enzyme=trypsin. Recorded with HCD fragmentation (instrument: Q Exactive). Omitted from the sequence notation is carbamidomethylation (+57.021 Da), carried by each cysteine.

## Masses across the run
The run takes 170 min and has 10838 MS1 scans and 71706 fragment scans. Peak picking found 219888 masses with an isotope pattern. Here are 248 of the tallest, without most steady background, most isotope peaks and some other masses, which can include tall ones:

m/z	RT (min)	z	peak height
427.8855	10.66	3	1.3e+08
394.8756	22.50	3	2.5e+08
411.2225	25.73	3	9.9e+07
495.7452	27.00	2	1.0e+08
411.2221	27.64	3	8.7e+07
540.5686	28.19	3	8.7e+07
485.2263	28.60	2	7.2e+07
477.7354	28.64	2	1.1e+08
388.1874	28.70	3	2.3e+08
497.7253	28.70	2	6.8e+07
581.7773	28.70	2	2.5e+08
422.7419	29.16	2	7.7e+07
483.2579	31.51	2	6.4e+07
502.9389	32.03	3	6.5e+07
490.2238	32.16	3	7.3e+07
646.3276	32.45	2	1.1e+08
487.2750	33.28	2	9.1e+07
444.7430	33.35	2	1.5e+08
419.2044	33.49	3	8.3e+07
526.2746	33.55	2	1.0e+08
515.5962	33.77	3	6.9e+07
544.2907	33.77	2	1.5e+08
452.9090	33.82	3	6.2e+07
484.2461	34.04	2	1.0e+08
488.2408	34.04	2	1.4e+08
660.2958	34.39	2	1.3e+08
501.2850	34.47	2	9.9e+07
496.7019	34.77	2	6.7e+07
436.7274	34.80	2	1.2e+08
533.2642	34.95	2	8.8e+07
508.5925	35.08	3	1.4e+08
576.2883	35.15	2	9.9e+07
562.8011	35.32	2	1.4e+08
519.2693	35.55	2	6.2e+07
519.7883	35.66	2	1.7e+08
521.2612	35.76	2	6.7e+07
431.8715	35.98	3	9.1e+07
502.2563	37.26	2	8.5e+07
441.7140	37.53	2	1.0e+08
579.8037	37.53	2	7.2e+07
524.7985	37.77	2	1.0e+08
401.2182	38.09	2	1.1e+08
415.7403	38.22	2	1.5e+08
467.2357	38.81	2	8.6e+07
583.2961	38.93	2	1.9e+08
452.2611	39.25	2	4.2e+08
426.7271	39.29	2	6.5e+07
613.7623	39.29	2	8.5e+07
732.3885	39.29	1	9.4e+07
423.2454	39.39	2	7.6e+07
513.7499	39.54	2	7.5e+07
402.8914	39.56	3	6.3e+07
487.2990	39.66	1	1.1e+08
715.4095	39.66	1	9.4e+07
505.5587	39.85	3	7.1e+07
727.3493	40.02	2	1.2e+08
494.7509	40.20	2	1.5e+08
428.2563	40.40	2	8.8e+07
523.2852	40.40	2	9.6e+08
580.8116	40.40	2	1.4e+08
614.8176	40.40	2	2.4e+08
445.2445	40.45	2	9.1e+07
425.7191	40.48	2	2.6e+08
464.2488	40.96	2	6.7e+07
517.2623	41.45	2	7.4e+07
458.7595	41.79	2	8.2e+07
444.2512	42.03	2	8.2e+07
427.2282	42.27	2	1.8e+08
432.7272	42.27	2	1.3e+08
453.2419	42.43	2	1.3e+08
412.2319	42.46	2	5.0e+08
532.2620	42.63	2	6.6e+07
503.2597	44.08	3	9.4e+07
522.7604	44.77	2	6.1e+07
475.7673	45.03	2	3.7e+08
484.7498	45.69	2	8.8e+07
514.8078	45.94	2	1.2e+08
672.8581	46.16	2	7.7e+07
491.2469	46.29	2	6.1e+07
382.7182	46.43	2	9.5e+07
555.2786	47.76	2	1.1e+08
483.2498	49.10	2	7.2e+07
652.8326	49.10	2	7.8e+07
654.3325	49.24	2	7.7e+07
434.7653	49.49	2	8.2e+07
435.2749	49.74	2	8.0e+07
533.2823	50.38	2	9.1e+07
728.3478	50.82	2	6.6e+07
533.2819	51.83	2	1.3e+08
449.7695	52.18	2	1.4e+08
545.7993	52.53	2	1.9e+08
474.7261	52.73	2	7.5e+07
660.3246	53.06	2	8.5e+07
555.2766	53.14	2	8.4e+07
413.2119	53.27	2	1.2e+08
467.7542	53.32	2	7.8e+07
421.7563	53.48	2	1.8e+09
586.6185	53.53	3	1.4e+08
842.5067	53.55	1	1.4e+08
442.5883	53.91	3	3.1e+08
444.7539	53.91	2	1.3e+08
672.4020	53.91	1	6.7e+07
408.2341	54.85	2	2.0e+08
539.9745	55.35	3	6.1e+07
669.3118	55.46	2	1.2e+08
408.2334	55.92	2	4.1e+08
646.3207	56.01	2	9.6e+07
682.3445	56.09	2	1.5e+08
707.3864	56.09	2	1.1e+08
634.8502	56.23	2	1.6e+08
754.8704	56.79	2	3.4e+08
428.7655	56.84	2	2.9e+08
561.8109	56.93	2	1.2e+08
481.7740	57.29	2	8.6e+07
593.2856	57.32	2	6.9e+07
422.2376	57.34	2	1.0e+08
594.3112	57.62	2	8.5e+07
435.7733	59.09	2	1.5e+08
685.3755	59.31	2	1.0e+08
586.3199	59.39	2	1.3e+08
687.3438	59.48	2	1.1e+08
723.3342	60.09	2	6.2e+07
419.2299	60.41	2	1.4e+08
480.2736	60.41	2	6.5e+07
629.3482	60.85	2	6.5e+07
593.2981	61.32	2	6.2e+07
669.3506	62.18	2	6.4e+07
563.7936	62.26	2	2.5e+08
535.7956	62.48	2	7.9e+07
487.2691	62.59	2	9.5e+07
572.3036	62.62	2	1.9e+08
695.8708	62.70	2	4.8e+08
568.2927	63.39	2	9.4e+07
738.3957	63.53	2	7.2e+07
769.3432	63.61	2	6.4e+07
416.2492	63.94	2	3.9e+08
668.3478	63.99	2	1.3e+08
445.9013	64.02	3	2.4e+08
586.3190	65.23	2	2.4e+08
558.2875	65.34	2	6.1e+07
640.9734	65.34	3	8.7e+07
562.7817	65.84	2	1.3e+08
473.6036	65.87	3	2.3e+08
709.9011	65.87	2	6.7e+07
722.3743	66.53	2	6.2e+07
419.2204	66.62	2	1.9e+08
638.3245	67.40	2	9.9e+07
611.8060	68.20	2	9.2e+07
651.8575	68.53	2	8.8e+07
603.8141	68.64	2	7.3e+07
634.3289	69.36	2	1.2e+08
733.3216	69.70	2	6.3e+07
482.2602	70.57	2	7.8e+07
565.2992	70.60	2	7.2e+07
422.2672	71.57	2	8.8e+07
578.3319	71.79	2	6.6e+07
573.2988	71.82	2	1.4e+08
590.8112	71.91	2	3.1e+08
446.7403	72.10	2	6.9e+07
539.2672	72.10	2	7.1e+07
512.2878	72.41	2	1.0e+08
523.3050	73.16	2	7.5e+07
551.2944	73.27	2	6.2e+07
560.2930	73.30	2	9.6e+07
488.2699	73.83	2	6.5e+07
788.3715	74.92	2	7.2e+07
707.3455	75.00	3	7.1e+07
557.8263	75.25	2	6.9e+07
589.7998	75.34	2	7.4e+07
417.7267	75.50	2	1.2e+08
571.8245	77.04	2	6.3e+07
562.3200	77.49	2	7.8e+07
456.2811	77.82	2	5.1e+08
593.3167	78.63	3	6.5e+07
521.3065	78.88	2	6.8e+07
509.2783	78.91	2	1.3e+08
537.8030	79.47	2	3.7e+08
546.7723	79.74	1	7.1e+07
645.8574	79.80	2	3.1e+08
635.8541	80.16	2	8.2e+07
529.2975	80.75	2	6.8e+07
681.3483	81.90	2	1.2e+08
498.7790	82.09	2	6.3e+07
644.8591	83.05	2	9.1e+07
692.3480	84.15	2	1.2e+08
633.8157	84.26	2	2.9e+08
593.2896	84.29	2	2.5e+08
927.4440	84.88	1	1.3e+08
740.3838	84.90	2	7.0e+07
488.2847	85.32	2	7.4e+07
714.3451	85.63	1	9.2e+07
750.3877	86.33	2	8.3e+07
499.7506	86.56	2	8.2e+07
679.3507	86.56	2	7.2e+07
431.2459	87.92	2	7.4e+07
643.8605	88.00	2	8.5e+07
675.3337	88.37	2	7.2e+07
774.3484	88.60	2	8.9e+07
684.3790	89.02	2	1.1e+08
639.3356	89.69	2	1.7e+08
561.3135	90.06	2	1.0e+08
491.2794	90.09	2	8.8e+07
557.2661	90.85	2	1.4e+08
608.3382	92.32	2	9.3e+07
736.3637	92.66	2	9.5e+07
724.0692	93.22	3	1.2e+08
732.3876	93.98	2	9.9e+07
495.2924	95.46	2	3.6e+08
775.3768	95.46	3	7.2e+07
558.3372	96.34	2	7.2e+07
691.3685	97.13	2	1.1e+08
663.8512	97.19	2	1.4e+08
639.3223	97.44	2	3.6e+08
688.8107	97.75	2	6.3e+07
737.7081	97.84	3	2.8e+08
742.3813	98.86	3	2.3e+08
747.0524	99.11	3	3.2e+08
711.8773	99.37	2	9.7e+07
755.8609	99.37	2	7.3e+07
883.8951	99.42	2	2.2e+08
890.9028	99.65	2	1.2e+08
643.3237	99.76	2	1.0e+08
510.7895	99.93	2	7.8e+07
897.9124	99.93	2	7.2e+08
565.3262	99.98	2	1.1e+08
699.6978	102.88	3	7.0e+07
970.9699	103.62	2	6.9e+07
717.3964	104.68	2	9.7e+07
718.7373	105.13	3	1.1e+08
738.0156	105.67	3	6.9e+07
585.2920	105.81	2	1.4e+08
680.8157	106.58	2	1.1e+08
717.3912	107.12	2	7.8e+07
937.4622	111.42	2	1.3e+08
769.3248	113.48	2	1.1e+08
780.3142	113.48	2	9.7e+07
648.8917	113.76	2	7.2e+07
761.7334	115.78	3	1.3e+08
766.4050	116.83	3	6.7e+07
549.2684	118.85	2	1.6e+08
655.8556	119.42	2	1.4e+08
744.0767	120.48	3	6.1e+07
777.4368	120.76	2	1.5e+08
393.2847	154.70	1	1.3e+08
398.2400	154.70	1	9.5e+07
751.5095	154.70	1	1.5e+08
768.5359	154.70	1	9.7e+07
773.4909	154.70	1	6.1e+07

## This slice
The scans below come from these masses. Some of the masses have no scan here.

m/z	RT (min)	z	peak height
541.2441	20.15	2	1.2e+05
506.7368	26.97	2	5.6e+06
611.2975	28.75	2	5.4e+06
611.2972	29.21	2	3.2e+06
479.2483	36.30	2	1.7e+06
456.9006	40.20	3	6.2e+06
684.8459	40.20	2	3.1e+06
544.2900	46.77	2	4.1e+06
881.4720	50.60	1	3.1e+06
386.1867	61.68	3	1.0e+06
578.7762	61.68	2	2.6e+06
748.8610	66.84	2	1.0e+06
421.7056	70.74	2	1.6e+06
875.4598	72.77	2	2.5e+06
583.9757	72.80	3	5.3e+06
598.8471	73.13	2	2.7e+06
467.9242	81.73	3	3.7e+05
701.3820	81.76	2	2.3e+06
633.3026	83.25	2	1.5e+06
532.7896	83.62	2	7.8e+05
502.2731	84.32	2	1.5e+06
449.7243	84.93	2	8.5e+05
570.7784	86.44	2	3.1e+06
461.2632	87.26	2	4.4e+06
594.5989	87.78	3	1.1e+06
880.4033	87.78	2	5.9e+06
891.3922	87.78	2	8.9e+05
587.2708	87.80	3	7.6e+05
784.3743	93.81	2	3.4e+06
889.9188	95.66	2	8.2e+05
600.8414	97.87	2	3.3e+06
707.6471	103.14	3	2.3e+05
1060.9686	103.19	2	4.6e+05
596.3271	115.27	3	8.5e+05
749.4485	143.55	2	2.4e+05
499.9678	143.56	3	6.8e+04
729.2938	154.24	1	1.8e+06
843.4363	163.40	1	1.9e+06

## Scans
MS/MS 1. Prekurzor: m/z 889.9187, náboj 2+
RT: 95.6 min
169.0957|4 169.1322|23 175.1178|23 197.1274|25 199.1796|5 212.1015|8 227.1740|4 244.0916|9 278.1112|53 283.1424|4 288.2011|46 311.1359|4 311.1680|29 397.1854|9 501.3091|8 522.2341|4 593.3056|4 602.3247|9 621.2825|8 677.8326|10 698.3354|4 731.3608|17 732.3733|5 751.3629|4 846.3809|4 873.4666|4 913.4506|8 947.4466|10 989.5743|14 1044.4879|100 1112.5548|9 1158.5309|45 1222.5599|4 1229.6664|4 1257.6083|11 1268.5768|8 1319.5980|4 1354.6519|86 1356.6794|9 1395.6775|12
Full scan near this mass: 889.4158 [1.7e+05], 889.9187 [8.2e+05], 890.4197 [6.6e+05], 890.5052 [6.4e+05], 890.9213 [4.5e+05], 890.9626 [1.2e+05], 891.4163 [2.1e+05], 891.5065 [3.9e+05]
First choice: GGYFPVNPTDEAQDLR, 99%
Interpreted peaks:
y9+	1044.49
y12+	1354.65
b3+	278.11
y2+	288.20
y10+	1158.53
PVN internal	311.17
PV internal	197.13
PV-CO internal	169.13
y1+	175.12
y6+	731.36
y11+	1257.61
y12++	677.83
y8+	947.45
QD internal	244.09
y5+	602.32
NP internal	212.10
YF-CO internal	283.14
y7+	846.38
y13++	751.36
b5+	522.23
YF internal	311.14

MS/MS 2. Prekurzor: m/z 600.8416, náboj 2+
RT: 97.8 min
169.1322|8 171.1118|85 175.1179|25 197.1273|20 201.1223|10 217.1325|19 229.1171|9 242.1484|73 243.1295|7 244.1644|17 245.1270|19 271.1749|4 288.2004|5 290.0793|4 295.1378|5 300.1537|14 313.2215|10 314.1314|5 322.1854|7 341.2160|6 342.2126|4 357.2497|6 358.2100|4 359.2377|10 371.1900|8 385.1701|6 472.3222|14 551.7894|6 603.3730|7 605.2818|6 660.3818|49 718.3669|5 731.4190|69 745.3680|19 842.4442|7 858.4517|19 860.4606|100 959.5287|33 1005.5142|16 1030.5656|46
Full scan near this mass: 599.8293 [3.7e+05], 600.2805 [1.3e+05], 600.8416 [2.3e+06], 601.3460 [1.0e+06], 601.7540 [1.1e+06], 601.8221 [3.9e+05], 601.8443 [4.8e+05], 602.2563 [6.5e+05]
First choice: AVAVEAGMLALR, 99%
Interpreted peaks:
y8+	860.46
b2+	171.11
b3+	242.15
y7+	731.42
y6+	660.38
y10+	1030.57
y9+	959.53
y1+	175.12
AVE internal	300.15
y4+	472.32
y3+	359.24
VE-CO internal	201.12
a4+	313.22
VE internal	229.12
AVEA internal	371.19
b9+	842.44
y6-NH3++	322.19
b4+	341.22
y2+	288.20
y2-NH3+	271.17
y3-NH3+	342.21

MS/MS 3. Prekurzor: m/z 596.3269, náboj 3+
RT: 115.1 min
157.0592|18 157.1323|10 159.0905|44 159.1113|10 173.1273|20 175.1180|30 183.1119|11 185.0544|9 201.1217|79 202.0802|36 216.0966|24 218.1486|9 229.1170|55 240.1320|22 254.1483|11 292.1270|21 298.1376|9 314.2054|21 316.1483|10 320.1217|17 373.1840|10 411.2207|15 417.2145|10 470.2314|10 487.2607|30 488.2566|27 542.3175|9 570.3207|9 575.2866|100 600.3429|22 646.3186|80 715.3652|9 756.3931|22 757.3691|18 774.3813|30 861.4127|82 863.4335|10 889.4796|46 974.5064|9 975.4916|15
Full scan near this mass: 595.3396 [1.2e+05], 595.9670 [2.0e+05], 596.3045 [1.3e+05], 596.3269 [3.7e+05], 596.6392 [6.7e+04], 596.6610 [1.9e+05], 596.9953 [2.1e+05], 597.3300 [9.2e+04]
First choice: VESLLVTAISQASANQR, 99%
Interpreted peaks:
y5+	575.29
y8+	861.41
y6+	646.32
a2+	201.12
b2+	229.12
y1+	175.12
y7+	774.38
y4+	488.26
SQ internal	216.10
SLL internal	314.21
b4-H2O+	411.22
y3+	417.21
b3+	316.15
b5+	542.32
b3-H2O+	298.14

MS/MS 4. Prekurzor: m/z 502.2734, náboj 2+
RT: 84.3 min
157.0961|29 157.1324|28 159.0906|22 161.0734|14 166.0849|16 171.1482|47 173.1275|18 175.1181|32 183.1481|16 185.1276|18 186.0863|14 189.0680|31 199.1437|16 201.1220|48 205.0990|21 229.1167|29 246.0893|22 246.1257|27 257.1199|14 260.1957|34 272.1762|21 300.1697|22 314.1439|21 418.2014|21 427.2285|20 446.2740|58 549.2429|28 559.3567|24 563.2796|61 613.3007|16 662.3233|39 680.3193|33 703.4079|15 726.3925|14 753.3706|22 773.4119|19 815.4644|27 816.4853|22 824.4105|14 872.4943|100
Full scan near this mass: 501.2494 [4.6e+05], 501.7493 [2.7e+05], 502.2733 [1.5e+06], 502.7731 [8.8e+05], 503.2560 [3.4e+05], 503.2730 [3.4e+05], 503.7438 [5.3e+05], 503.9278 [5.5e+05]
First choice: MGGAQIWLK, 99%
Interpreted peaks:
y8+	872.49
y3+	446.27
y2+	260.20
b2+	189.07
y4+	559.36
imm(W)	159.09
b3+	246.09
GGAQ internal	314.14
a2+	161.07
GGA internal	186.09

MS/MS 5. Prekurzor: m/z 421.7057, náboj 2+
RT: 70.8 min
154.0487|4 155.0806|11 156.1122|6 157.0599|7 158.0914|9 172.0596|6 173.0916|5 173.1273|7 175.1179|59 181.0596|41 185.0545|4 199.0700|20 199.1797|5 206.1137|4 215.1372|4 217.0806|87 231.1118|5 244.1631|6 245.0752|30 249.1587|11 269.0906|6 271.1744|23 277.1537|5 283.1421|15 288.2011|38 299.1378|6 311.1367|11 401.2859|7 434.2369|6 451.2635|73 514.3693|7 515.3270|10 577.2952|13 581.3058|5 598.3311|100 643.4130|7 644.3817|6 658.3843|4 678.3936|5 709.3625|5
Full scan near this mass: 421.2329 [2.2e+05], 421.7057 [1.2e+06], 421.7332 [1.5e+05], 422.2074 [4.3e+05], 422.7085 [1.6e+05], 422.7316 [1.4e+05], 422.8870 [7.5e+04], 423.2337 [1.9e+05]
First choice: unidentified

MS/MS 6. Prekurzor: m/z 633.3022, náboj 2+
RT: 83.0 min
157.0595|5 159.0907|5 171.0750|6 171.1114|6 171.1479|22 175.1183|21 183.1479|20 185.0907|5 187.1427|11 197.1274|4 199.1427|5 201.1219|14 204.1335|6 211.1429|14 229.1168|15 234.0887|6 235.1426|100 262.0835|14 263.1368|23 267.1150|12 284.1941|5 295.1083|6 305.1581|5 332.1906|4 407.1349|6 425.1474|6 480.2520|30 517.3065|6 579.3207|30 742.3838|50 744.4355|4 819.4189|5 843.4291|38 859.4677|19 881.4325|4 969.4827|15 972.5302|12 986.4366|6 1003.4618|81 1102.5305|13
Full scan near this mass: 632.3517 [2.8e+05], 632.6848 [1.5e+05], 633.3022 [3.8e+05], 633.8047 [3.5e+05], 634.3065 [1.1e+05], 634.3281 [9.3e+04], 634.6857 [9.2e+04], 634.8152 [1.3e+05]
First choice: YVCTYVSAFR, 99%
Interpreted peaks:
a2+	235.14
y8+	1003.46
y6+	742.38
y7+	843.43
y4+	480.25
y5+	579.32
b2+	263.14
y1+	175.12
CT internal	262.08
y9+	1102.53
CT-CO internal	234.09
CTY internal	425.15
CTY-H2O internal	407.13
y8-NH3+	986.44
y2-NH3+	305.16

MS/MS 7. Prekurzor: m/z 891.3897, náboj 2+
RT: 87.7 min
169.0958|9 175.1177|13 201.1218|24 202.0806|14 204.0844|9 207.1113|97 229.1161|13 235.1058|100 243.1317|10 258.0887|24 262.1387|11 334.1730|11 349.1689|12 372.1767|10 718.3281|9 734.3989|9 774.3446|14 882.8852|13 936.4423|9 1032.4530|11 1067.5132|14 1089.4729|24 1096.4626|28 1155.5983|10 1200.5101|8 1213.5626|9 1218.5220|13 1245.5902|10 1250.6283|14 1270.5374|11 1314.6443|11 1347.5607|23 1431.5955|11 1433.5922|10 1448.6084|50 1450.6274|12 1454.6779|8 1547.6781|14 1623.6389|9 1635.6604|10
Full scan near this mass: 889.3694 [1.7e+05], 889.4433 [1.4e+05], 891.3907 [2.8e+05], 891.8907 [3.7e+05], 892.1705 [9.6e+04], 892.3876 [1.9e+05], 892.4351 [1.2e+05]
First choice: SFVTEEAEIQNYSDK and a sodium ion in place of a proton (+21.982 Da), position not fixed by the fragments, 90%
Interpreted peaks:
b2+	235.11
a2+	207.11
y12+	1448.61
y9+	1089.47
VT internal	201.12
y11+	1347.56
y13++	774.34
y13+	1547.68
y10+	1218.52
p-NH3++	882.89
y3+	349.17
y2+	262.14
b3+	334.17
b11+	1270.54
y12-NH3+	1431.60
b14+	1635.66
b12+	1433.59
y10-H2O+	1200.51

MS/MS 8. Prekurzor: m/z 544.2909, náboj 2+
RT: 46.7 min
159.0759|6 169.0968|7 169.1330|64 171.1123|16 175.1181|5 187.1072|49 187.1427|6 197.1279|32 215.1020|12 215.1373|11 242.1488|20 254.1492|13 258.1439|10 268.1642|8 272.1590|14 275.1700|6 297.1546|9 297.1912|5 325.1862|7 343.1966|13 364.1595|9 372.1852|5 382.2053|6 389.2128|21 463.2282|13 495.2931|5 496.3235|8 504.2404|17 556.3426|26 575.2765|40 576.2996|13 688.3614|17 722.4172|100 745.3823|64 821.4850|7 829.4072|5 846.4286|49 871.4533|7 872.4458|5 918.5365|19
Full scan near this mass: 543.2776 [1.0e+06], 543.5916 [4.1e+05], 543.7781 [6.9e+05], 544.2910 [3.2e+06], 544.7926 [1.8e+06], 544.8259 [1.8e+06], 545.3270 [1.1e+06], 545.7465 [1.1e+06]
First choice: AGLTGLADNQK, 99%
Interpreted peaks:
y7+	745.38
y8+	846.43
y5+	575.28
y3+	389.21
b3+	242.15
y6+	688.36
y4+	504.24
GLT internal	272.16
GLT-H2O internal	254.15
b4+	343.20
y2-NH3+	258.14
b4-H2O+	325.19
y2+	275.17
b5-H2O+	382.21
y3-NH3+	372.19
y8-NH3+	829.41
b6-H2O+	495.29

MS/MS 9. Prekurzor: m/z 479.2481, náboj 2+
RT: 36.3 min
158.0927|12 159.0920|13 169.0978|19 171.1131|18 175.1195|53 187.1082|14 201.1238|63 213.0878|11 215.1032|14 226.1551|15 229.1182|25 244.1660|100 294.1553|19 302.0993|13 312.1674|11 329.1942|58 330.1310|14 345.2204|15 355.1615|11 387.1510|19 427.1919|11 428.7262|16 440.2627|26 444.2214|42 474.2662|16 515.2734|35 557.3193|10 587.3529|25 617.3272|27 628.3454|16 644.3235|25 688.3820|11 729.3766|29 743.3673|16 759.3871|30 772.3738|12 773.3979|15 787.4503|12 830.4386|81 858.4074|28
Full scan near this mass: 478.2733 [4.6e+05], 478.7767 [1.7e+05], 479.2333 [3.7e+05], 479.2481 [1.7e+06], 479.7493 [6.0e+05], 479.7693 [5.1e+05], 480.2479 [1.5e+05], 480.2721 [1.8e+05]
First choice: VEGDVDVPK, 70%; alternatively anything else, 30%
Interpreted peaks:
y2+	244.17
a2+	201.12
y7+	729.38
y8+	858.41
b2+	229.12
GDVD internal	387.15
y2-H2O+	226.16
DVD internal	330.13
EGD internal	302.10
y5+	557.32

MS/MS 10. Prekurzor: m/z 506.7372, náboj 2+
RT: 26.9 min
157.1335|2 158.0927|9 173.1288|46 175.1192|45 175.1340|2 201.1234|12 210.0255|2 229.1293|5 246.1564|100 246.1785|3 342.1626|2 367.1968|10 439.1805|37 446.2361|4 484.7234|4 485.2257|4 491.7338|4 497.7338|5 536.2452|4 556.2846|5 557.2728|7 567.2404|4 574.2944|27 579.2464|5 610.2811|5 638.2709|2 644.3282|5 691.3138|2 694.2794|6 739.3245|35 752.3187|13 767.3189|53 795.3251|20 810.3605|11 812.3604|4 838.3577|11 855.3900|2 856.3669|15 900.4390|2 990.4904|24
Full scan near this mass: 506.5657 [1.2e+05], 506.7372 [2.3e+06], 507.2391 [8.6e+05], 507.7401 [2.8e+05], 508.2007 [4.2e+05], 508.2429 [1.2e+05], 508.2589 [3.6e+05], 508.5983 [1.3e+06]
First choice: RMEQAEAR and a sodium ion in place of a proton (+21.982 Da), position not fixed by the fragments, 45%; alternatively RMQEAEAR, carrying a sodium ion in place of a proton (+21.982 Da) at an undetermined site, 30%; alternatively anything else, 25%
Two adjacent residues could be the other way round.
Interpreted peaks, assuming the first:
y2+	246.16
b6+	767.32
y1+	175.12
b3+	439.18
a6+	739.32
y5+	574.29
y7+	856.37
b7+	838.36
a7+	810.36
y1-NH3+	158.09
y5-NH3+	557.27
p-H2O++	497.73
y2-NH3+	229.13
y5-H2O+	556.28
a5+	610.28
y4+	446.24
b4+	567.24
b5+	638.27

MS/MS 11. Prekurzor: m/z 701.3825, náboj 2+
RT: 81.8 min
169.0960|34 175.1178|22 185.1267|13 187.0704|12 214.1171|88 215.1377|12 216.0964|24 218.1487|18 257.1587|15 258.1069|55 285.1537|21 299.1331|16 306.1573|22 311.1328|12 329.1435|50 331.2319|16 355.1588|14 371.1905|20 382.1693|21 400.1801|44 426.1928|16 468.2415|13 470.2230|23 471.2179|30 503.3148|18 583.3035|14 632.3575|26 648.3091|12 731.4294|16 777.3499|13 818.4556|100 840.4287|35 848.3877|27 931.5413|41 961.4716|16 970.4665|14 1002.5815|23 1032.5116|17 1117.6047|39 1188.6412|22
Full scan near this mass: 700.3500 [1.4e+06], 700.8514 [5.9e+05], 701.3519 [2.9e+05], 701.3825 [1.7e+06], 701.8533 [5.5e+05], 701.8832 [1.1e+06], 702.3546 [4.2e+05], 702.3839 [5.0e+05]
First choice: AAAADALSVETAIAK, 99%
Interpreted peaks:
y8+	818.46
b3+	214.12
AAD internal	258.11
AAAD internal	329.14
b5+	400.18
y9+	931.54
y11+	1117.60
b6+	471.22
y6+	632.36
y10+	1002.58
y12+	1188.64
b4+	285.15
b5-H2O+	382.17
ADAL internal	371.19
y5+	503.31
y2+	218.15
y7+	731.43
y3+	331.23
a4+	257.16
AL internal	185.13
AD internal	187.07

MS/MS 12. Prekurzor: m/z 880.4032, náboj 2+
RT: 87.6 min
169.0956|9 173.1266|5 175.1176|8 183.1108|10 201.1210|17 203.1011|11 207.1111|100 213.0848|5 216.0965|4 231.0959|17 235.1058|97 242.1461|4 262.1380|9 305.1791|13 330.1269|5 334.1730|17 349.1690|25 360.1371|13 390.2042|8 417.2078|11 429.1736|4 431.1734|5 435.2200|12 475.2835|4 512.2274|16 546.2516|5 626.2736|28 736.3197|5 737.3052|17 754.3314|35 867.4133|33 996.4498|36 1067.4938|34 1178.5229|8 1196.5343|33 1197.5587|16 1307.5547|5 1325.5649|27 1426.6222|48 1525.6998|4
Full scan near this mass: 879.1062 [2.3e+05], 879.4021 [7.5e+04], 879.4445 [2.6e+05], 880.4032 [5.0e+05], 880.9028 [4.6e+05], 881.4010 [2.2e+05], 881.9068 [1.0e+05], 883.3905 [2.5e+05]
Relative to scan 7, this peptide measures about 21.97 Da lighter. Shared peaks include that scan's b2+, b3+, y2+ and y3+. Shifted by that mass: scan 7's y9+ to 1067.49, y10+ to 1196.53, y11+ to 1325.56, y12+ to 1426.62, y13+ to 1525.70.
First choice: SFVTEEAEIQNYSDK, 99%
Interpreted peaks:
a2+	207.11
b2+	235.11
y12+	1426.62
y8+	996.45
y6+	754.33
y9+	1067.49
y7+	867.41
y10+	1196.53
y5+	626.27
y11+	1325.56
y3+	349.17
TE internal	231.10
VT internal	201.12
b3+	334.17
y6-NH3+	737.31
y4+	512.23
TEE internal	360.14
b4+	435.22
TE-CO internal	203.10
b4-H2O+	417.21
VT-H2O internal	183.11
y2+	262.14
y10-H2O+	1178.52
EEA internal	330.13
y6-H2O+	736.32
VT-CO internal	173.13
TE-H2O internal	213.08
TEEA internal	431.17
y11-H2O+	1307.55
b5-H2O+	546.25
y13+	1525.70
IQ internal	242.15

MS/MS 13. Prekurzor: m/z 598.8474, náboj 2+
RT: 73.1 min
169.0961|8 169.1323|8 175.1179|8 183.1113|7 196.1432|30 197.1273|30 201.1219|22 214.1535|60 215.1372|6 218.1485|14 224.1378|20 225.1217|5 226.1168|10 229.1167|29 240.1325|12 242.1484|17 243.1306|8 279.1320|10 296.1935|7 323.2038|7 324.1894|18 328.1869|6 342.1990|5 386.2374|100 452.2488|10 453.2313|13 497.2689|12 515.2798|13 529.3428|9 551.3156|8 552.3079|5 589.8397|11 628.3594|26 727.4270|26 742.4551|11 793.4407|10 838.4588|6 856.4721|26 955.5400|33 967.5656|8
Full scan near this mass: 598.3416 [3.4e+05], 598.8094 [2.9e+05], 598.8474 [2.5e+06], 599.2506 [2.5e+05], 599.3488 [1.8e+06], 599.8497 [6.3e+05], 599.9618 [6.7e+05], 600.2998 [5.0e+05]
First choice: QIVEVLEPAAK, 99%
Interpreted peaks:
y4+	386.24
a2+	214.15
y9+	955.54
VE internal	229.12
y8+	856.47
y7+	727.43
y6+	628.36
y2-NH3+	201.12
b2-H2O+	224.14
b3-NH3+	324.19
b2+	242.15
y2+	218.15
b4-NH3+	453.23
y5+	515.28
y5-H2O+	497.27
PAA internal	240.13
p-H2O++	589.84
b4-H2O+	452.25
b7-H2O+	793.44
LE internal	243.13
b5-H2O+	551.32
PA internal	169.10
b3-H2O+	323.20
VEV internal	328.19
LE-CO internal	215.14
y8-H2O+	838.46
b2-NH3+	225.12
IVE internal	342.20

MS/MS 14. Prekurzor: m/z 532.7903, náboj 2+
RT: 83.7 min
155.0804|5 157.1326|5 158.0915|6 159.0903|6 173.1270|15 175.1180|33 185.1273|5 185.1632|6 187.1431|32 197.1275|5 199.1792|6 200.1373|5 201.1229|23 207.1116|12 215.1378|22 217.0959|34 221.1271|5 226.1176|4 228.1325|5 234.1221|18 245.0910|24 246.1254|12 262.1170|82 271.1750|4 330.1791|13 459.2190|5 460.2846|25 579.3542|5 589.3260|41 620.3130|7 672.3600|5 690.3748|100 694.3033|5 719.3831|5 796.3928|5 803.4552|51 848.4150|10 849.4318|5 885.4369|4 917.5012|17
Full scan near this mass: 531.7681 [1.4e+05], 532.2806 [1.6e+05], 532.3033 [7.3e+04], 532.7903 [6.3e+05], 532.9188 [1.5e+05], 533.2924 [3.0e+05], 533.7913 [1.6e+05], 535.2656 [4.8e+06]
First choice: FNITEATLR, 99%
Interpreted peaks:
y6+	690.37
b2+	262.12
y7+	803.46
y5+	589.33
y1+	175.12
IT-CO internal	187.14
y4+	460.28
b2-NH3+	245.09
IT internal	215.14
a2+	234.12
y8+	917.50
y1-NH3+	158.09
NI-CO internal	200.14
IT-H2O internal	197.13
b4-NH3+	459.22
NI internal	228.13
y6-H2O+	672.36
y2-NH3+	271.18

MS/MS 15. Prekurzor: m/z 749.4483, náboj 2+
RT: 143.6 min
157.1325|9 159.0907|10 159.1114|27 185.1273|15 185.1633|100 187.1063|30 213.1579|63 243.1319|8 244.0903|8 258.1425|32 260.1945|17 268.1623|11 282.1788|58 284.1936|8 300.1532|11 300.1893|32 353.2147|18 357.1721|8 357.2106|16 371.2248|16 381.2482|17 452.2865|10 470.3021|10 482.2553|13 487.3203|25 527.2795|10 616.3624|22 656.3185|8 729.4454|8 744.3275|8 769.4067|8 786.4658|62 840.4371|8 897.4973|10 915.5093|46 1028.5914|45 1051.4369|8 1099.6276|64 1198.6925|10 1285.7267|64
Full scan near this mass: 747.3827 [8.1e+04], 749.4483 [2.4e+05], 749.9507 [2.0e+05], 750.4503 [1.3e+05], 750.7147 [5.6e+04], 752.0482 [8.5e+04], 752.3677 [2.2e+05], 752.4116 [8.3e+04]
First choice: IVSVALEGIENILK, 99%
Interpreted peaks:
a2+	185.16
y10+	1099.63
y12+	1285.73
b2+	213.16
y7+	786.47
b3-H2O+	282.18
y8+	915.51
y9+	1028.59
b3+	300.19
SVA internal	258.14
VS internal	187.11
VS-CO internal	159.11
y4+	487.32
y5+	616.36
b4-H2O+	381.25
y2+	260.19
VSVA internal	357.21
SVAL internal	371.22
AL internal	185.13
LEG internal	300.15
y8-H2O+	897.50
b5-H2O+	452.29
y11+	1198.69
AL-CO internal	157.13
IEN internal	357.17
EN internal	244.09
y6+	729.45
VAL internal	284.19
LE internal	243.13

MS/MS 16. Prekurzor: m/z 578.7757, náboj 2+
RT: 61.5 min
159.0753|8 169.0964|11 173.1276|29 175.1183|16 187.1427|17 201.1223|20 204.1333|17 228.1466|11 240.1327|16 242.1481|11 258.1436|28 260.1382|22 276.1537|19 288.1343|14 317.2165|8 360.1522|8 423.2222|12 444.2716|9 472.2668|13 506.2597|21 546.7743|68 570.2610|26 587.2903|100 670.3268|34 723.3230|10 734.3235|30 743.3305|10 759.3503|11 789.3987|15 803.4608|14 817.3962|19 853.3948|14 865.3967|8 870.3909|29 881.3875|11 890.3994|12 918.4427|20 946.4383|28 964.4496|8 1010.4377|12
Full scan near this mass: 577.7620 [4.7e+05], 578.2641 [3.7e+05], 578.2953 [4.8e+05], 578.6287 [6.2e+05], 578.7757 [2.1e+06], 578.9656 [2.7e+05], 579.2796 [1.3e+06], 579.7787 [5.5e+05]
First choice: RAPFDM[Oxidation]FEK, 99%
Interpreted peaks:
b5+	587.29
p-CH4SO++	546.77
b6-CH4SO+	670.33
b6+	734.32
b8-CH4SO+	946.44
y2-H2O+	258.14
y4+	570.26
y4-CH4SO+	506.26
y2+	276.15
b7-CH4SO+	817.40
a7+	853.39
b4+	472.27
y3+	423.22
b8+	1010.44
b7+	881.39
b2+	228.15
a4+	444.27
PFD internal	360.15

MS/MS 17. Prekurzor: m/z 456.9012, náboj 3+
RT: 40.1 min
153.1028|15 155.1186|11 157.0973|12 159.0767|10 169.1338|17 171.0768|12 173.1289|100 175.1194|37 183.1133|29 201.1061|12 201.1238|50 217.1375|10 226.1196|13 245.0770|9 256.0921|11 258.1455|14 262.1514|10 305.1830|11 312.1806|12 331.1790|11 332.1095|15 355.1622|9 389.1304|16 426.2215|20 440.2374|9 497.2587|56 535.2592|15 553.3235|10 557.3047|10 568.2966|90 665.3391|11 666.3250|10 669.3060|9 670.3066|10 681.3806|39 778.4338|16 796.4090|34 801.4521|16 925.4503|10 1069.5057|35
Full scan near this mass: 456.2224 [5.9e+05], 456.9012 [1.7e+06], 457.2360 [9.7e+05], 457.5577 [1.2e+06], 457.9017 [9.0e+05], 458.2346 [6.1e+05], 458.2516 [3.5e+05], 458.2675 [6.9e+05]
First choice: VTVGSEDLAANHR, 99%
Interpreted peaks:
a2+	173.13
y5+	568.30
y4+	497.26
b2+	201.12
y6+	681.38
y1+	175.12
y10+	1069.51
y7+	796.41
b2-H2O+	183.11
y3+	426.22
GSED internal	389.13
SED internal	332.11
y10++	535.26
TVG internal	258.15
VG internal	157.10
y2+	312.18
b7-H2O+	670.31
y8+	925.45
ED internal	245.08

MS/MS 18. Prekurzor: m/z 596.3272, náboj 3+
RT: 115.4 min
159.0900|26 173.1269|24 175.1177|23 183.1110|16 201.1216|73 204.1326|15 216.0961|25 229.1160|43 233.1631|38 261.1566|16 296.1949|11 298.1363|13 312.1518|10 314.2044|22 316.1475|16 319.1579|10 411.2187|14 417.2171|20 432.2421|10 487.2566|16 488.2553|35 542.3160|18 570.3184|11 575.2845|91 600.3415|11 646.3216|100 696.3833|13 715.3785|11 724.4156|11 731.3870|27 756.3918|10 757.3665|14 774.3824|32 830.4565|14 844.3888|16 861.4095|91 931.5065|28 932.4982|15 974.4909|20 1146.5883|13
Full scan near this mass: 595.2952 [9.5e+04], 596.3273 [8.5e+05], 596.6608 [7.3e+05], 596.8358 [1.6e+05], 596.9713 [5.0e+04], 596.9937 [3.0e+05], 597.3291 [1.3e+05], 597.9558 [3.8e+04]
The same precursor as scan 3 and at about the same time. Recurring here: that scan's b5+, y1+, y3+, y4+, y5+, y6+, y7+ and y8+.
First choice: VESLLVTAISQASANQR, 99%
Interpreted peaks:
y6+	646.32
y8+	861.41
y5+	575.28
a2+	201.12
b2+	229.12
y4+	488.26
y7+	774.38
SQ internal	216.10
y1+	175.12
SLL internal	314.20
y9+	974.49
y3+	417.22
b5+	542.32
b3+	316.15
y8-NH3+	844.39
b4-H2O+	411.22
y11+	1146.59
b3-H2O+	298.14
SLL-H2O internal	296.19
b7-H2O+	724.42

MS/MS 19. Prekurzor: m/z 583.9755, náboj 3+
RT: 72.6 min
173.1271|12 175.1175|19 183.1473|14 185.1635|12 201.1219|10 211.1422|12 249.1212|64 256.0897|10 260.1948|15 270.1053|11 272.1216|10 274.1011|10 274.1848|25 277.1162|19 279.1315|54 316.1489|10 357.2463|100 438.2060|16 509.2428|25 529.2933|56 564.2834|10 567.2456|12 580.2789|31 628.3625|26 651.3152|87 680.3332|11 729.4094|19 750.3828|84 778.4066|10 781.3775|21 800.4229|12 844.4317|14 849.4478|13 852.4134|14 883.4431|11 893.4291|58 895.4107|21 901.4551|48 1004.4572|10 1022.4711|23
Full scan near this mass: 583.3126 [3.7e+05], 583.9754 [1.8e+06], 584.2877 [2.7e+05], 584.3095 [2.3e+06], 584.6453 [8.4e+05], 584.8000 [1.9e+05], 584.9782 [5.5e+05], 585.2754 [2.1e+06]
First choice: SNVHAAAVVGDTVGDPLK, 99%
Interpreted peaks:
y3+	357.25
b7+	651.32
b8+	750.38
y5+	529.29
y9+	901.46
b6+	580.28
y6+	628.36
b5+	509.24
y7+	729.41
b4+	438.21
y2+	260.19
PL-CO internal	183.15
y8+	844.43
b9+	849.45
PL internal	211.14
TV-CO internal	173.13
y9-H2O+	883.44
GDP internal	270.11
GDT internal	274.10
VGD internal	272.12
TV internal	201.12
DTV internal	316.15
GDT-H2O internal	256.09

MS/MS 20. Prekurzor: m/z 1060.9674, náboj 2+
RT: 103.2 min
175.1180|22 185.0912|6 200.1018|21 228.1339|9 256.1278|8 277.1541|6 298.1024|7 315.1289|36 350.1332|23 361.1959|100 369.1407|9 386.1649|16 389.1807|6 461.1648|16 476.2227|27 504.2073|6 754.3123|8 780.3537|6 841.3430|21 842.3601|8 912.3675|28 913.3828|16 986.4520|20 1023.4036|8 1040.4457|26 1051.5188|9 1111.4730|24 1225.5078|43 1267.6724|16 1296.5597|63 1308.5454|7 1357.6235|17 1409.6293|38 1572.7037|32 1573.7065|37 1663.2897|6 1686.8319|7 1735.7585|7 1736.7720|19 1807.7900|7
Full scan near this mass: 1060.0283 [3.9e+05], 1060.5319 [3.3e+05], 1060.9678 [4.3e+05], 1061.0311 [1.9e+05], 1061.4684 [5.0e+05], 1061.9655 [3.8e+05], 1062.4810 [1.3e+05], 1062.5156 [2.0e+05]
First choice: AQDAYYLANAQASYDDWR, 99%
Interpreted peaks:
y2+	361.20
y11+	1296.56
y10+	1225.51
y12+	1409.63
y13+ isotope	1573.71
b3+	315.13
y13+	1572.70
y3+	476.22
y8+	1040.45
y9+	1111.47
DAY internal	350.13
y1+	175.12
y6+	841.34
b2+	200.10
b4+	386.16
b4-NH3+	369.14
y5+	754.31
y8-NH3+	1023.40
y14+	1735.76
b3-NH3+	298.10
YL internal	277.15

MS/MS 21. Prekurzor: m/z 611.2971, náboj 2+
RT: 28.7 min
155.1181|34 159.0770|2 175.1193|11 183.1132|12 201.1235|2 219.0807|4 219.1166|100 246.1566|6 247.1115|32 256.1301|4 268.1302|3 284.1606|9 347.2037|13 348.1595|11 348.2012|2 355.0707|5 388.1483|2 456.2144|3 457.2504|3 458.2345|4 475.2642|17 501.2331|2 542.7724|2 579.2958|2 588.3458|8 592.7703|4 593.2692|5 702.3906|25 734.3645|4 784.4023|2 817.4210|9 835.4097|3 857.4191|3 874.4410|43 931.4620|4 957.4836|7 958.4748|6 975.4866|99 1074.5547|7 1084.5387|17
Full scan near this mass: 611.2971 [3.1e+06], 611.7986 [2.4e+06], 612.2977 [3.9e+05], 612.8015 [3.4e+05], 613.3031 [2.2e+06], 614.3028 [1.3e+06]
First choice: M[Oxidation]VTGDNIQTAR, 99%
Interpreted peaks:
a2+	219.12
y9+	975.49
y8+	874.44
b2+	247.11
y6+	702.39
y4+	475.26
y3+	347.20
b2-CH4SO+	183.11
b3+	348.16
y1+	175.12
y7+	817.42
b3-CH4SO+	284.16
y5+	588.35
y10+	1074.55
y9-H2O+	957.48
y2+	246.16
y4-NH3+	458.23
y4-H2O+	457.25
y8-NH3+	857.42
p-CH4SO++	579.30
TGDN internal	388.15
VT internal	201.12
TG internal	159.08

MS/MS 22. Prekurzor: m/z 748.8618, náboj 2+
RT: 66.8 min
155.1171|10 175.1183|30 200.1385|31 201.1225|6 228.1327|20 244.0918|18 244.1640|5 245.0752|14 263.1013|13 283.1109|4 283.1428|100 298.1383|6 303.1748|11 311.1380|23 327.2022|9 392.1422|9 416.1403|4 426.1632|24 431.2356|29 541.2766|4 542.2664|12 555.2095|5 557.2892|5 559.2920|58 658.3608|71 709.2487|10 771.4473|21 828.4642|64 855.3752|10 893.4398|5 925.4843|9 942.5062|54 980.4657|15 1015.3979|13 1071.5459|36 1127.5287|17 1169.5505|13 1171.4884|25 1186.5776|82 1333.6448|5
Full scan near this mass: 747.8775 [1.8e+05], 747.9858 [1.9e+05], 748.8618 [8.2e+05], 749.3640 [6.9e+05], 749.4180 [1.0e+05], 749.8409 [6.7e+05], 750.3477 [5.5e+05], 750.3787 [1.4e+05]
First choice: YFDENGLVQQQR, 99%
Interpreted peaks:
a2+	283.14
y10+	1186.58
y5+	658.36
y7+	828.46
y4+	559.29
y8+	942.51
y9+	1071.55
y1+	175.12
y3+	431.24
b3+	426.16
b2+	311.14
y6+	771.45
EN internal	244.09
DE internal	245.08
y10-NH3+	1169.55
FD internal	263.10
y4-NH3+	542.27
y2+	303.17
b6-NH3+	709.25
FDE internal	392.14
y8-NH3+	925.48
y11+	1333.64
b4+	555.21
DENG internal	416.14
Likely interfering peptide: NLVGVCYTEDEAK (2+), giving b2+ 228.13, b3+ 327.20, y7+ 855.38, y8+ 1015.40, y10+ 1171.49

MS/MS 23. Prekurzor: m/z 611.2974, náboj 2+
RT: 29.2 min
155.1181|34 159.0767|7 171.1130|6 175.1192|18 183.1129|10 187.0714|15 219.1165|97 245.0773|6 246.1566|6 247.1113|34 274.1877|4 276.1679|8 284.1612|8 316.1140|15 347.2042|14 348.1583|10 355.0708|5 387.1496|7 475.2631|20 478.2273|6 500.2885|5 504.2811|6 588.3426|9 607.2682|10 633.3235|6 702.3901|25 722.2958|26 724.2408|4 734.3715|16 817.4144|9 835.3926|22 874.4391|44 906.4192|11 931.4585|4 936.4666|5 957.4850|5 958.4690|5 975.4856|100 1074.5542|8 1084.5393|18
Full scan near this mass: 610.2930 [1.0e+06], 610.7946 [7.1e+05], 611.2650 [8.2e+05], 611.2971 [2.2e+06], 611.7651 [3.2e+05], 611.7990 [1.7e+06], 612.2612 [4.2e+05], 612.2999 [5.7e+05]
The same precursor as scan 21 and at about the same time. The peaks in common include scan 21's y3+, y4+, y5+, y6+, y7+, y8+, y9+ and y10+.
First choice: M[Oxidation]VTGDNIQTAR, 99%
Interpreted peaks:
y9+	975.49
a2+	219.12
y8+	874.44
b2+	247.11
y6+	702.39
y4+	475.26
y1+	175.12
y3+	347.20
b2-CH4SO+	183.11
b3+	348.16
y7+	817.41
y5+	588.34
b3-CH4SO+	284.16
y10+	1074.55
TG internal	159.08
y2+	246.16
y9-H2O+	957.49
y9-NH3+	958.47

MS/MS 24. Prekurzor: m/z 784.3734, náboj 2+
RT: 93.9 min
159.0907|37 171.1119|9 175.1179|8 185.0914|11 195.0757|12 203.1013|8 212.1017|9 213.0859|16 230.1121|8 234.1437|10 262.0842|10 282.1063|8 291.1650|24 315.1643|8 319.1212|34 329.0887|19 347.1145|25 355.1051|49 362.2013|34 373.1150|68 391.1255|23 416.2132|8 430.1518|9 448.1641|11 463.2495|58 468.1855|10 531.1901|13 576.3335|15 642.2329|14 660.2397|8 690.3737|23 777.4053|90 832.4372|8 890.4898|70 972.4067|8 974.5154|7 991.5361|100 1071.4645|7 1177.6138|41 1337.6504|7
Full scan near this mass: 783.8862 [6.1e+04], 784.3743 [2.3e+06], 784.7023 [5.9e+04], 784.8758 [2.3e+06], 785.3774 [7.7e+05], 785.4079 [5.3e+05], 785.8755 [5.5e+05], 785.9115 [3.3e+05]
First choice: ETCWTISNITAGSK, 99%
Interpreted peaks:
y10+	991.54
y8+	777.41
y9+	890.49
b3-H2O+	373.12
y5+	463.25
y11+	1177.61
imm(W)	159.09
CW-CO internal	319.12
y4+	362.20
CW internal	347.11
y3+	291.17
y7+	690.37
b3+	391.13
b2-H2O+	213.09
y6+	576.33
TCW internal	448.16
TC internal	262.08
y2+	234.14
TAG-H2O internal	212.10
TCW-H2O internal	430.15
b5-H2O+	660.24
TAG internal	230.11
a2+	203.10
ISN internal	315.16
TISN internal	416.21
y12+	1337.65
y10-NH3+	974.52

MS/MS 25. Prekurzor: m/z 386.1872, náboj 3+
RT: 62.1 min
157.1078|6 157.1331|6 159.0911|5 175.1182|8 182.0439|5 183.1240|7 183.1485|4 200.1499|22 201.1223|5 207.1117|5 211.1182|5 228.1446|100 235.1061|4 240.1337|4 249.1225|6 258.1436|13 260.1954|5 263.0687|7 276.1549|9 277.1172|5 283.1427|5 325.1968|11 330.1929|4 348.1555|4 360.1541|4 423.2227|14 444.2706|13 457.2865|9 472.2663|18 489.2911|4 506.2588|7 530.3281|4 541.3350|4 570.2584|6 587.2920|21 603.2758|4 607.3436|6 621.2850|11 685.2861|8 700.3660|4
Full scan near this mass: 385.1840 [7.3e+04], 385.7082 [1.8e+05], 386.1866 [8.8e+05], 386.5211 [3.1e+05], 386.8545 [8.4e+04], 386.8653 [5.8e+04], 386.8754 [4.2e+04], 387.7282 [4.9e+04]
The same neutral mass as scan 16, in a different charge state. The peaks in common include that scan's b2+, b4+, b5+, y2+, y3+ and y4+.
First choice: RAPFDM[Oxidation]FEK, 99%
Interpreted peaks:
b2+	228.14
a2+	200.15
b5+	587.29
b4+	472.27
y3+	423.22
y2-H2O+	258.14
a4+	444.27
y5-CH4SO+	621.29
b3+	325.20
y2+	276.15
y5+	685.29
y4-CH4SO+	506.26
DM[Oxidation] internal	263.07
y4+	570.26
b2-NH3+	211.12
y4-NH3++	277.12
PFD internal	360.15

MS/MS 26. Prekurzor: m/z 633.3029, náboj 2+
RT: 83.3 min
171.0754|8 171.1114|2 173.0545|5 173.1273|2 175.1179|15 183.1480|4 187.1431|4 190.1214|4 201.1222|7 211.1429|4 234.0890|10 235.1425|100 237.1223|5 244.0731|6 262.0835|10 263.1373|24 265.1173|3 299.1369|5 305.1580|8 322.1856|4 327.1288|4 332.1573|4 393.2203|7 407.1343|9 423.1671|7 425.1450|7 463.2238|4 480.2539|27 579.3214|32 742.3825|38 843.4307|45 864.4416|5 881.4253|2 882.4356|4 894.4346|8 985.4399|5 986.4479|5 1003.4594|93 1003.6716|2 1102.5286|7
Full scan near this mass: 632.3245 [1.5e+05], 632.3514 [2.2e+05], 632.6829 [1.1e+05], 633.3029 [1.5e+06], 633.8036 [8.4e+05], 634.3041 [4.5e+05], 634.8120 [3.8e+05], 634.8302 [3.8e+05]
Same precursor as scan 6 and at about the same time. The peaks in common include that scan's b2+, y1+, y4+, y5+, y6+, y7+, y8+ and y9+.
First choice: YVCTYVSAFR, 99%
Interpreted peaks:
a2+	235.14
y8+	1003.46
y7+	843.43
y6+	742.38
y5+	579.32
y4+	480.25
b2+	263.14
y1+	175.12
CT internal	262.08
CT-CO internal	234.09
CTY-H2O internal	407.13
y2-NH3+	305.16
CTY internal	425.15
b3+	423.17
y9+	1102.53
y3+	393.22
CT-H2O internal	244.07
TY-CO internal	237.12
y4-NH3+	463.22
y2+	322.19
TY internal	265.12

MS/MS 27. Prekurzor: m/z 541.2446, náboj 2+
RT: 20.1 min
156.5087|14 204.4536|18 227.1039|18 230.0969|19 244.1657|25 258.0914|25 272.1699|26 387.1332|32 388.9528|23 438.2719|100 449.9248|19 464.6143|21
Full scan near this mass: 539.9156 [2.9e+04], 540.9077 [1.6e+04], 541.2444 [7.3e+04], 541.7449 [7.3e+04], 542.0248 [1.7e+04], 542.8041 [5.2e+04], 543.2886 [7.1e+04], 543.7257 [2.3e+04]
First choice: CPEPCPPPK, 60%; alternatively anything else, 40%
Interpreted peaks:
y4+	438.27
b3+	387.13
y2+	244.17
b2+	258.09
a2+	230.10
PE internal	227.10

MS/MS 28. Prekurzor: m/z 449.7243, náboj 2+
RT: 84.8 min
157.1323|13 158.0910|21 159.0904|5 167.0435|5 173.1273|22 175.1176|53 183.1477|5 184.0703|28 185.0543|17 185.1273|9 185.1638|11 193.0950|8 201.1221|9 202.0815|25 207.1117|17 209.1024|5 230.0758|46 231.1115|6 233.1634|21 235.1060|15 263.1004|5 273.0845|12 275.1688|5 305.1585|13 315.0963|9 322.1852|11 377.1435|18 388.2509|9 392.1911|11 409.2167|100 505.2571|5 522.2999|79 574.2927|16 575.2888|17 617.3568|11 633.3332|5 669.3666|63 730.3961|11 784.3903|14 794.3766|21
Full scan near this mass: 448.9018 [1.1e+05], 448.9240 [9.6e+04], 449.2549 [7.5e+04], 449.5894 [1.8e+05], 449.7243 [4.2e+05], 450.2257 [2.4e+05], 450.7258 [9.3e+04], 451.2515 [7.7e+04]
First choice: NDFISFR, 99%
Interpreted peaks:
y3+	409.22
y4+	522.30
y5+	669.37
y1+	175.12
b2+	230.08
a2+	202.08
IS-CO internal	173.13
y1-NH3+	158.09
b3+	377.14
SF-CO internal	207.11
SF internal	235.11
y6+	784.39
y2-NH3+	305.16
y3-NH3+	392.19
y2+	322.19
IS internal	201.12
DF internal	263.10

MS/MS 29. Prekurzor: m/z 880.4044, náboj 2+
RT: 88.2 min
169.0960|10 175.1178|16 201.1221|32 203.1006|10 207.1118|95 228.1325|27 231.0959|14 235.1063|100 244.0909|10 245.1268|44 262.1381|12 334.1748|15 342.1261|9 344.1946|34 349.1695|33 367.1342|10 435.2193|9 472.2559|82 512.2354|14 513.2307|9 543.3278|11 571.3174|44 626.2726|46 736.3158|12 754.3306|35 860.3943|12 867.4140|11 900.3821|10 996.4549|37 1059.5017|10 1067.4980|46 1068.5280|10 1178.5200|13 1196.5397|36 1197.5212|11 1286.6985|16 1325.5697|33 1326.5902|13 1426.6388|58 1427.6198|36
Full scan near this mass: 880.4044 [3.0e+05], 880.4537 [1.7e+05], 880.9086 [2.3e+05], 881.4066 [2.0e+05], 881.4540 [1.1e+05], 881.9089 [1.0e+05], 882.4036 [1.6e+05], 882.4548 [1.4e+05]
The same precursor as scan 12. Recurring here: that scan's y5+, y6+, y7+, y8+, y9+, y10+, y11+ and y12+.
First choice: SFVTEEAEIQNYSDK, 99%
Interpreted peaks:
b2+	235.11
a2+	207.11
y12+	1426.64
y5+	626.27
y9+	1067.50
y8+	996.45
y10+	1196.54
y6+	754.33
y11+	1325.57
y3+	349.17
VT internal	201.12
b3+	334.17
TE internal	231.10
y4+	512.24
y10-H2O+	1178.52
y6-H2O+	736.32
y2+	262.14
y7+	867.41
TE-CO internal	203.10
b4+	435.22

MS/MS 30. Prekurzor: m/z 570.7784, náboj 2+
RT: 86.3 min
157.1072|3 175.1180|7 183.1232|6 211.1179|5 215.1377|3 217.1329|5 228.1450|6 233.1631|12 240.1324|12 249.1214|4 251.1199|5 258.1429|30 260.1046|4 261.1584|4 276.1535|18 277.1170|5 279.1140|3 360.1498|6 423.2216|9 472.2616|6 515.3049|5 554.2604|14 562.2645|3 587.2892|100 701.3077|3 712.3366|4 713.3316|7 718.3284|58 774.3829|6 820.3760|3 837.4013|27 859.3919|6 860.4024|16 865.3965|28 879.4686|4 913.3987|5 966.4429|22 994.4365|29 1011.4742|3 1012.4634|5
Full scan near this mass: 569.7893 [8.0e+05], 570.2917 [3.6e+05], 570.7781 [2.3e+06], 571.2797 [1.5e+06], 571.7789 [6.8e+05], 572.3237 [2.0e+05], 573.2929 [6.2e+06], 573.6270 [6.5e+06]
Compared with scan 16, this peptide measures about 15.99 Da lighter. Recurring here: scan 16's b2+, b4+, b5+, y2+ and y3+. Moved by the same mass: scan 16's b6+ to 718.33, b7+ to 865.40, b8+ to 994.44, y4+ to 554.26.
First choice: RAPFDMFEK, 99%
Interpreted peaks:
b5+	587.29
b6+	718.33
y2-H2O+	258.14
b8+	994.44
b7+	865.40
a7+	837.40
a8+	966.44
y2+	276.15
y4+	554.26
y3+	423.22
PFD internal	360.15
b4+	472.26
b2+	228.15
FE internal	277.12
MF-CO internal	251.12
b2-NH3+	211.12
y7+	913.40
FE-CO internal	249.12
b6-NH3+	701.31
p-NH3++	562.26
MF internal	279.11

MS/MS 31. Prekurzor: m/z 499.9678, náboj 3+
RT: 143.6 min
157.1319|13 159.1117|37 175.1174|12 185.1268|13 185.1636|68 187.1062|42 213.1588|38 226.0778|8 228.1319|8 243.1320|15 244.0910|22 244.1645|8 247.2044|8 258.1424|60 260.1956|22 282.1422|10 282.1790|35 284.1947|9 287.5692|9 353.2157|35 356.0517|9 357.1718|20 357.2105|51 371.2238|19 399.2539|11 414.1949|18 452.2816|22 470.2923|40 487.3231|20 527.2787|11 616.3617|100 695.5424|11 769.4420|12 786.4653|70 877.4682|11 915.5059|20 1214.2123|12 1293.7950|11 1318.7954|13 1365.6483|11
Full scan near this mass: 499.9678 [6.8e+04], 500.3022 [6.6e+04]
Same neutral mass as scan 15, at another charge and at about the same time. Recurring here: that scan's b2+, y2+, y4+, y5+, y7+ and y8+.
First choice: IVSVALEGIENILK, 99%
Interpreted peaks:
y5+	616.36
y7+	786.47
a2+	185.16
SVA internal	258.14
VSVA internal	357.21
VS internal	187.11
b5+	470.29
b2+	213.16
VS-CO internal	159.11
b3-H2O+	282.18
EN internal	244.09
y2+	260.20
b5-H2O+	452.28
y8+	915.51
IEN internal	357.17
y4+	487.32
SVAL internal	371.22
GIEN internal	414.19
LE internal	243.13
AL-CO internal	157.13
AL internal	185.13
b8+	769.44
b4+	399.25
VAL internal	284.19
y4++	244.16
NI internal	228.13

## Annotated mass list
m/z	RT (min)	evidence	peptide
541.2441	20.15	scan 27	CPEPCPPPK (uncertain)
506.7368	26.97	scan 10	RMEQAEAR with a sodium ion in place of a proton (+21.982 Da); the site is not settled (only a guess)
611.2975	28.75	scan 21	M[Oxidation]VTGDNIQTAR
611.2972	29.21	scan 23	M[Oxidation]VTGDNIQTAR
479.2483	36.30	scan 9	VEGDVDVPK (uncertain)
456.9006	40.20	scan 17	VTVGSEDLAANHR
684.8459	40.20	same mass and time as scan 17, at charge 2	VTVGSEDLAANHR
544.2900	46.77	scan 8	AGLTGLADNQK
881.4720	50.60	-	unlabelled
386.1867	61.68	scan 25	RAPFDM[Oxidation]FEK
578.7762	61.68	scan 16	RAPFDM[Oxidation]FEK
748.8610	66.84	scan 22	YFDENGLVQQQR
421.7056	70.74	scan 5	unlabelled
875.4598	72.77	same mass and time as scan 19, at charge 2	SNVHAAAVVGDTVGDPLK
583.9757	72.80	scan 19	SNVHAAAVVGDTVGDPLK
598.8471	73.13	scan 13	QIVEVLEPAAK
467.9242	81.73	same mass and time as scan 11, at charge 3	AAAADALSVETAIAK
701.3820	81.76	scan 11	AAAADALSVETAIAK
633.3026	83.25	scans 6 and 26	YVCTYVSAFR
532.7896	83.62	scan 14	FNITEATLR
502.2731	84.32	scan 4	MGGAQIWLK
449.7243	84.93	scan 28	NDFISFR
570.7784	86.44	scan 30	RAPFDMFEK
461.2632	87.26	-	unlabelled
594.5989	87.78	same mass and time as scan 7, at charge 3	SFVTEEAEIQNYSDK plus a sodium ion in place of a proton (+21.982 Da), site not determined
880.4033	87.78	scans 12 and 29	SFVTEEAEIQNYSDK
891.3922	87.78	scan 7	SFVTEEAEIQNYSDK with a sodium ion in place of a proton (+21.982 Da); the site is not settled
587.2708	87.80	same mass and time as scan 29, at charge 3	SFVTEEAEIQNYSDK
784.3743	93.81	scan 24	ETCWTISNITAGSK
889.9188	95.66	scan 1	GGYFPVNPTDEAQDLR
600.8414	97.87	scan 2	AVAVEAGMLALR
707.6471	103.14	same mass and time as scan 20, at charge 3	AQDAYYLANAQASYDDWR
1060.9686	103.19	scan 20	AQDAYYLANAQASYDDWR
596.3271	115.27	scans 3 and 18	VESLLVTAISQASANQR
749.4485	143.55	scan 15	IVSVALEGIENILK
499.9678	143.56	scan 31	IVSVALEGIENILK
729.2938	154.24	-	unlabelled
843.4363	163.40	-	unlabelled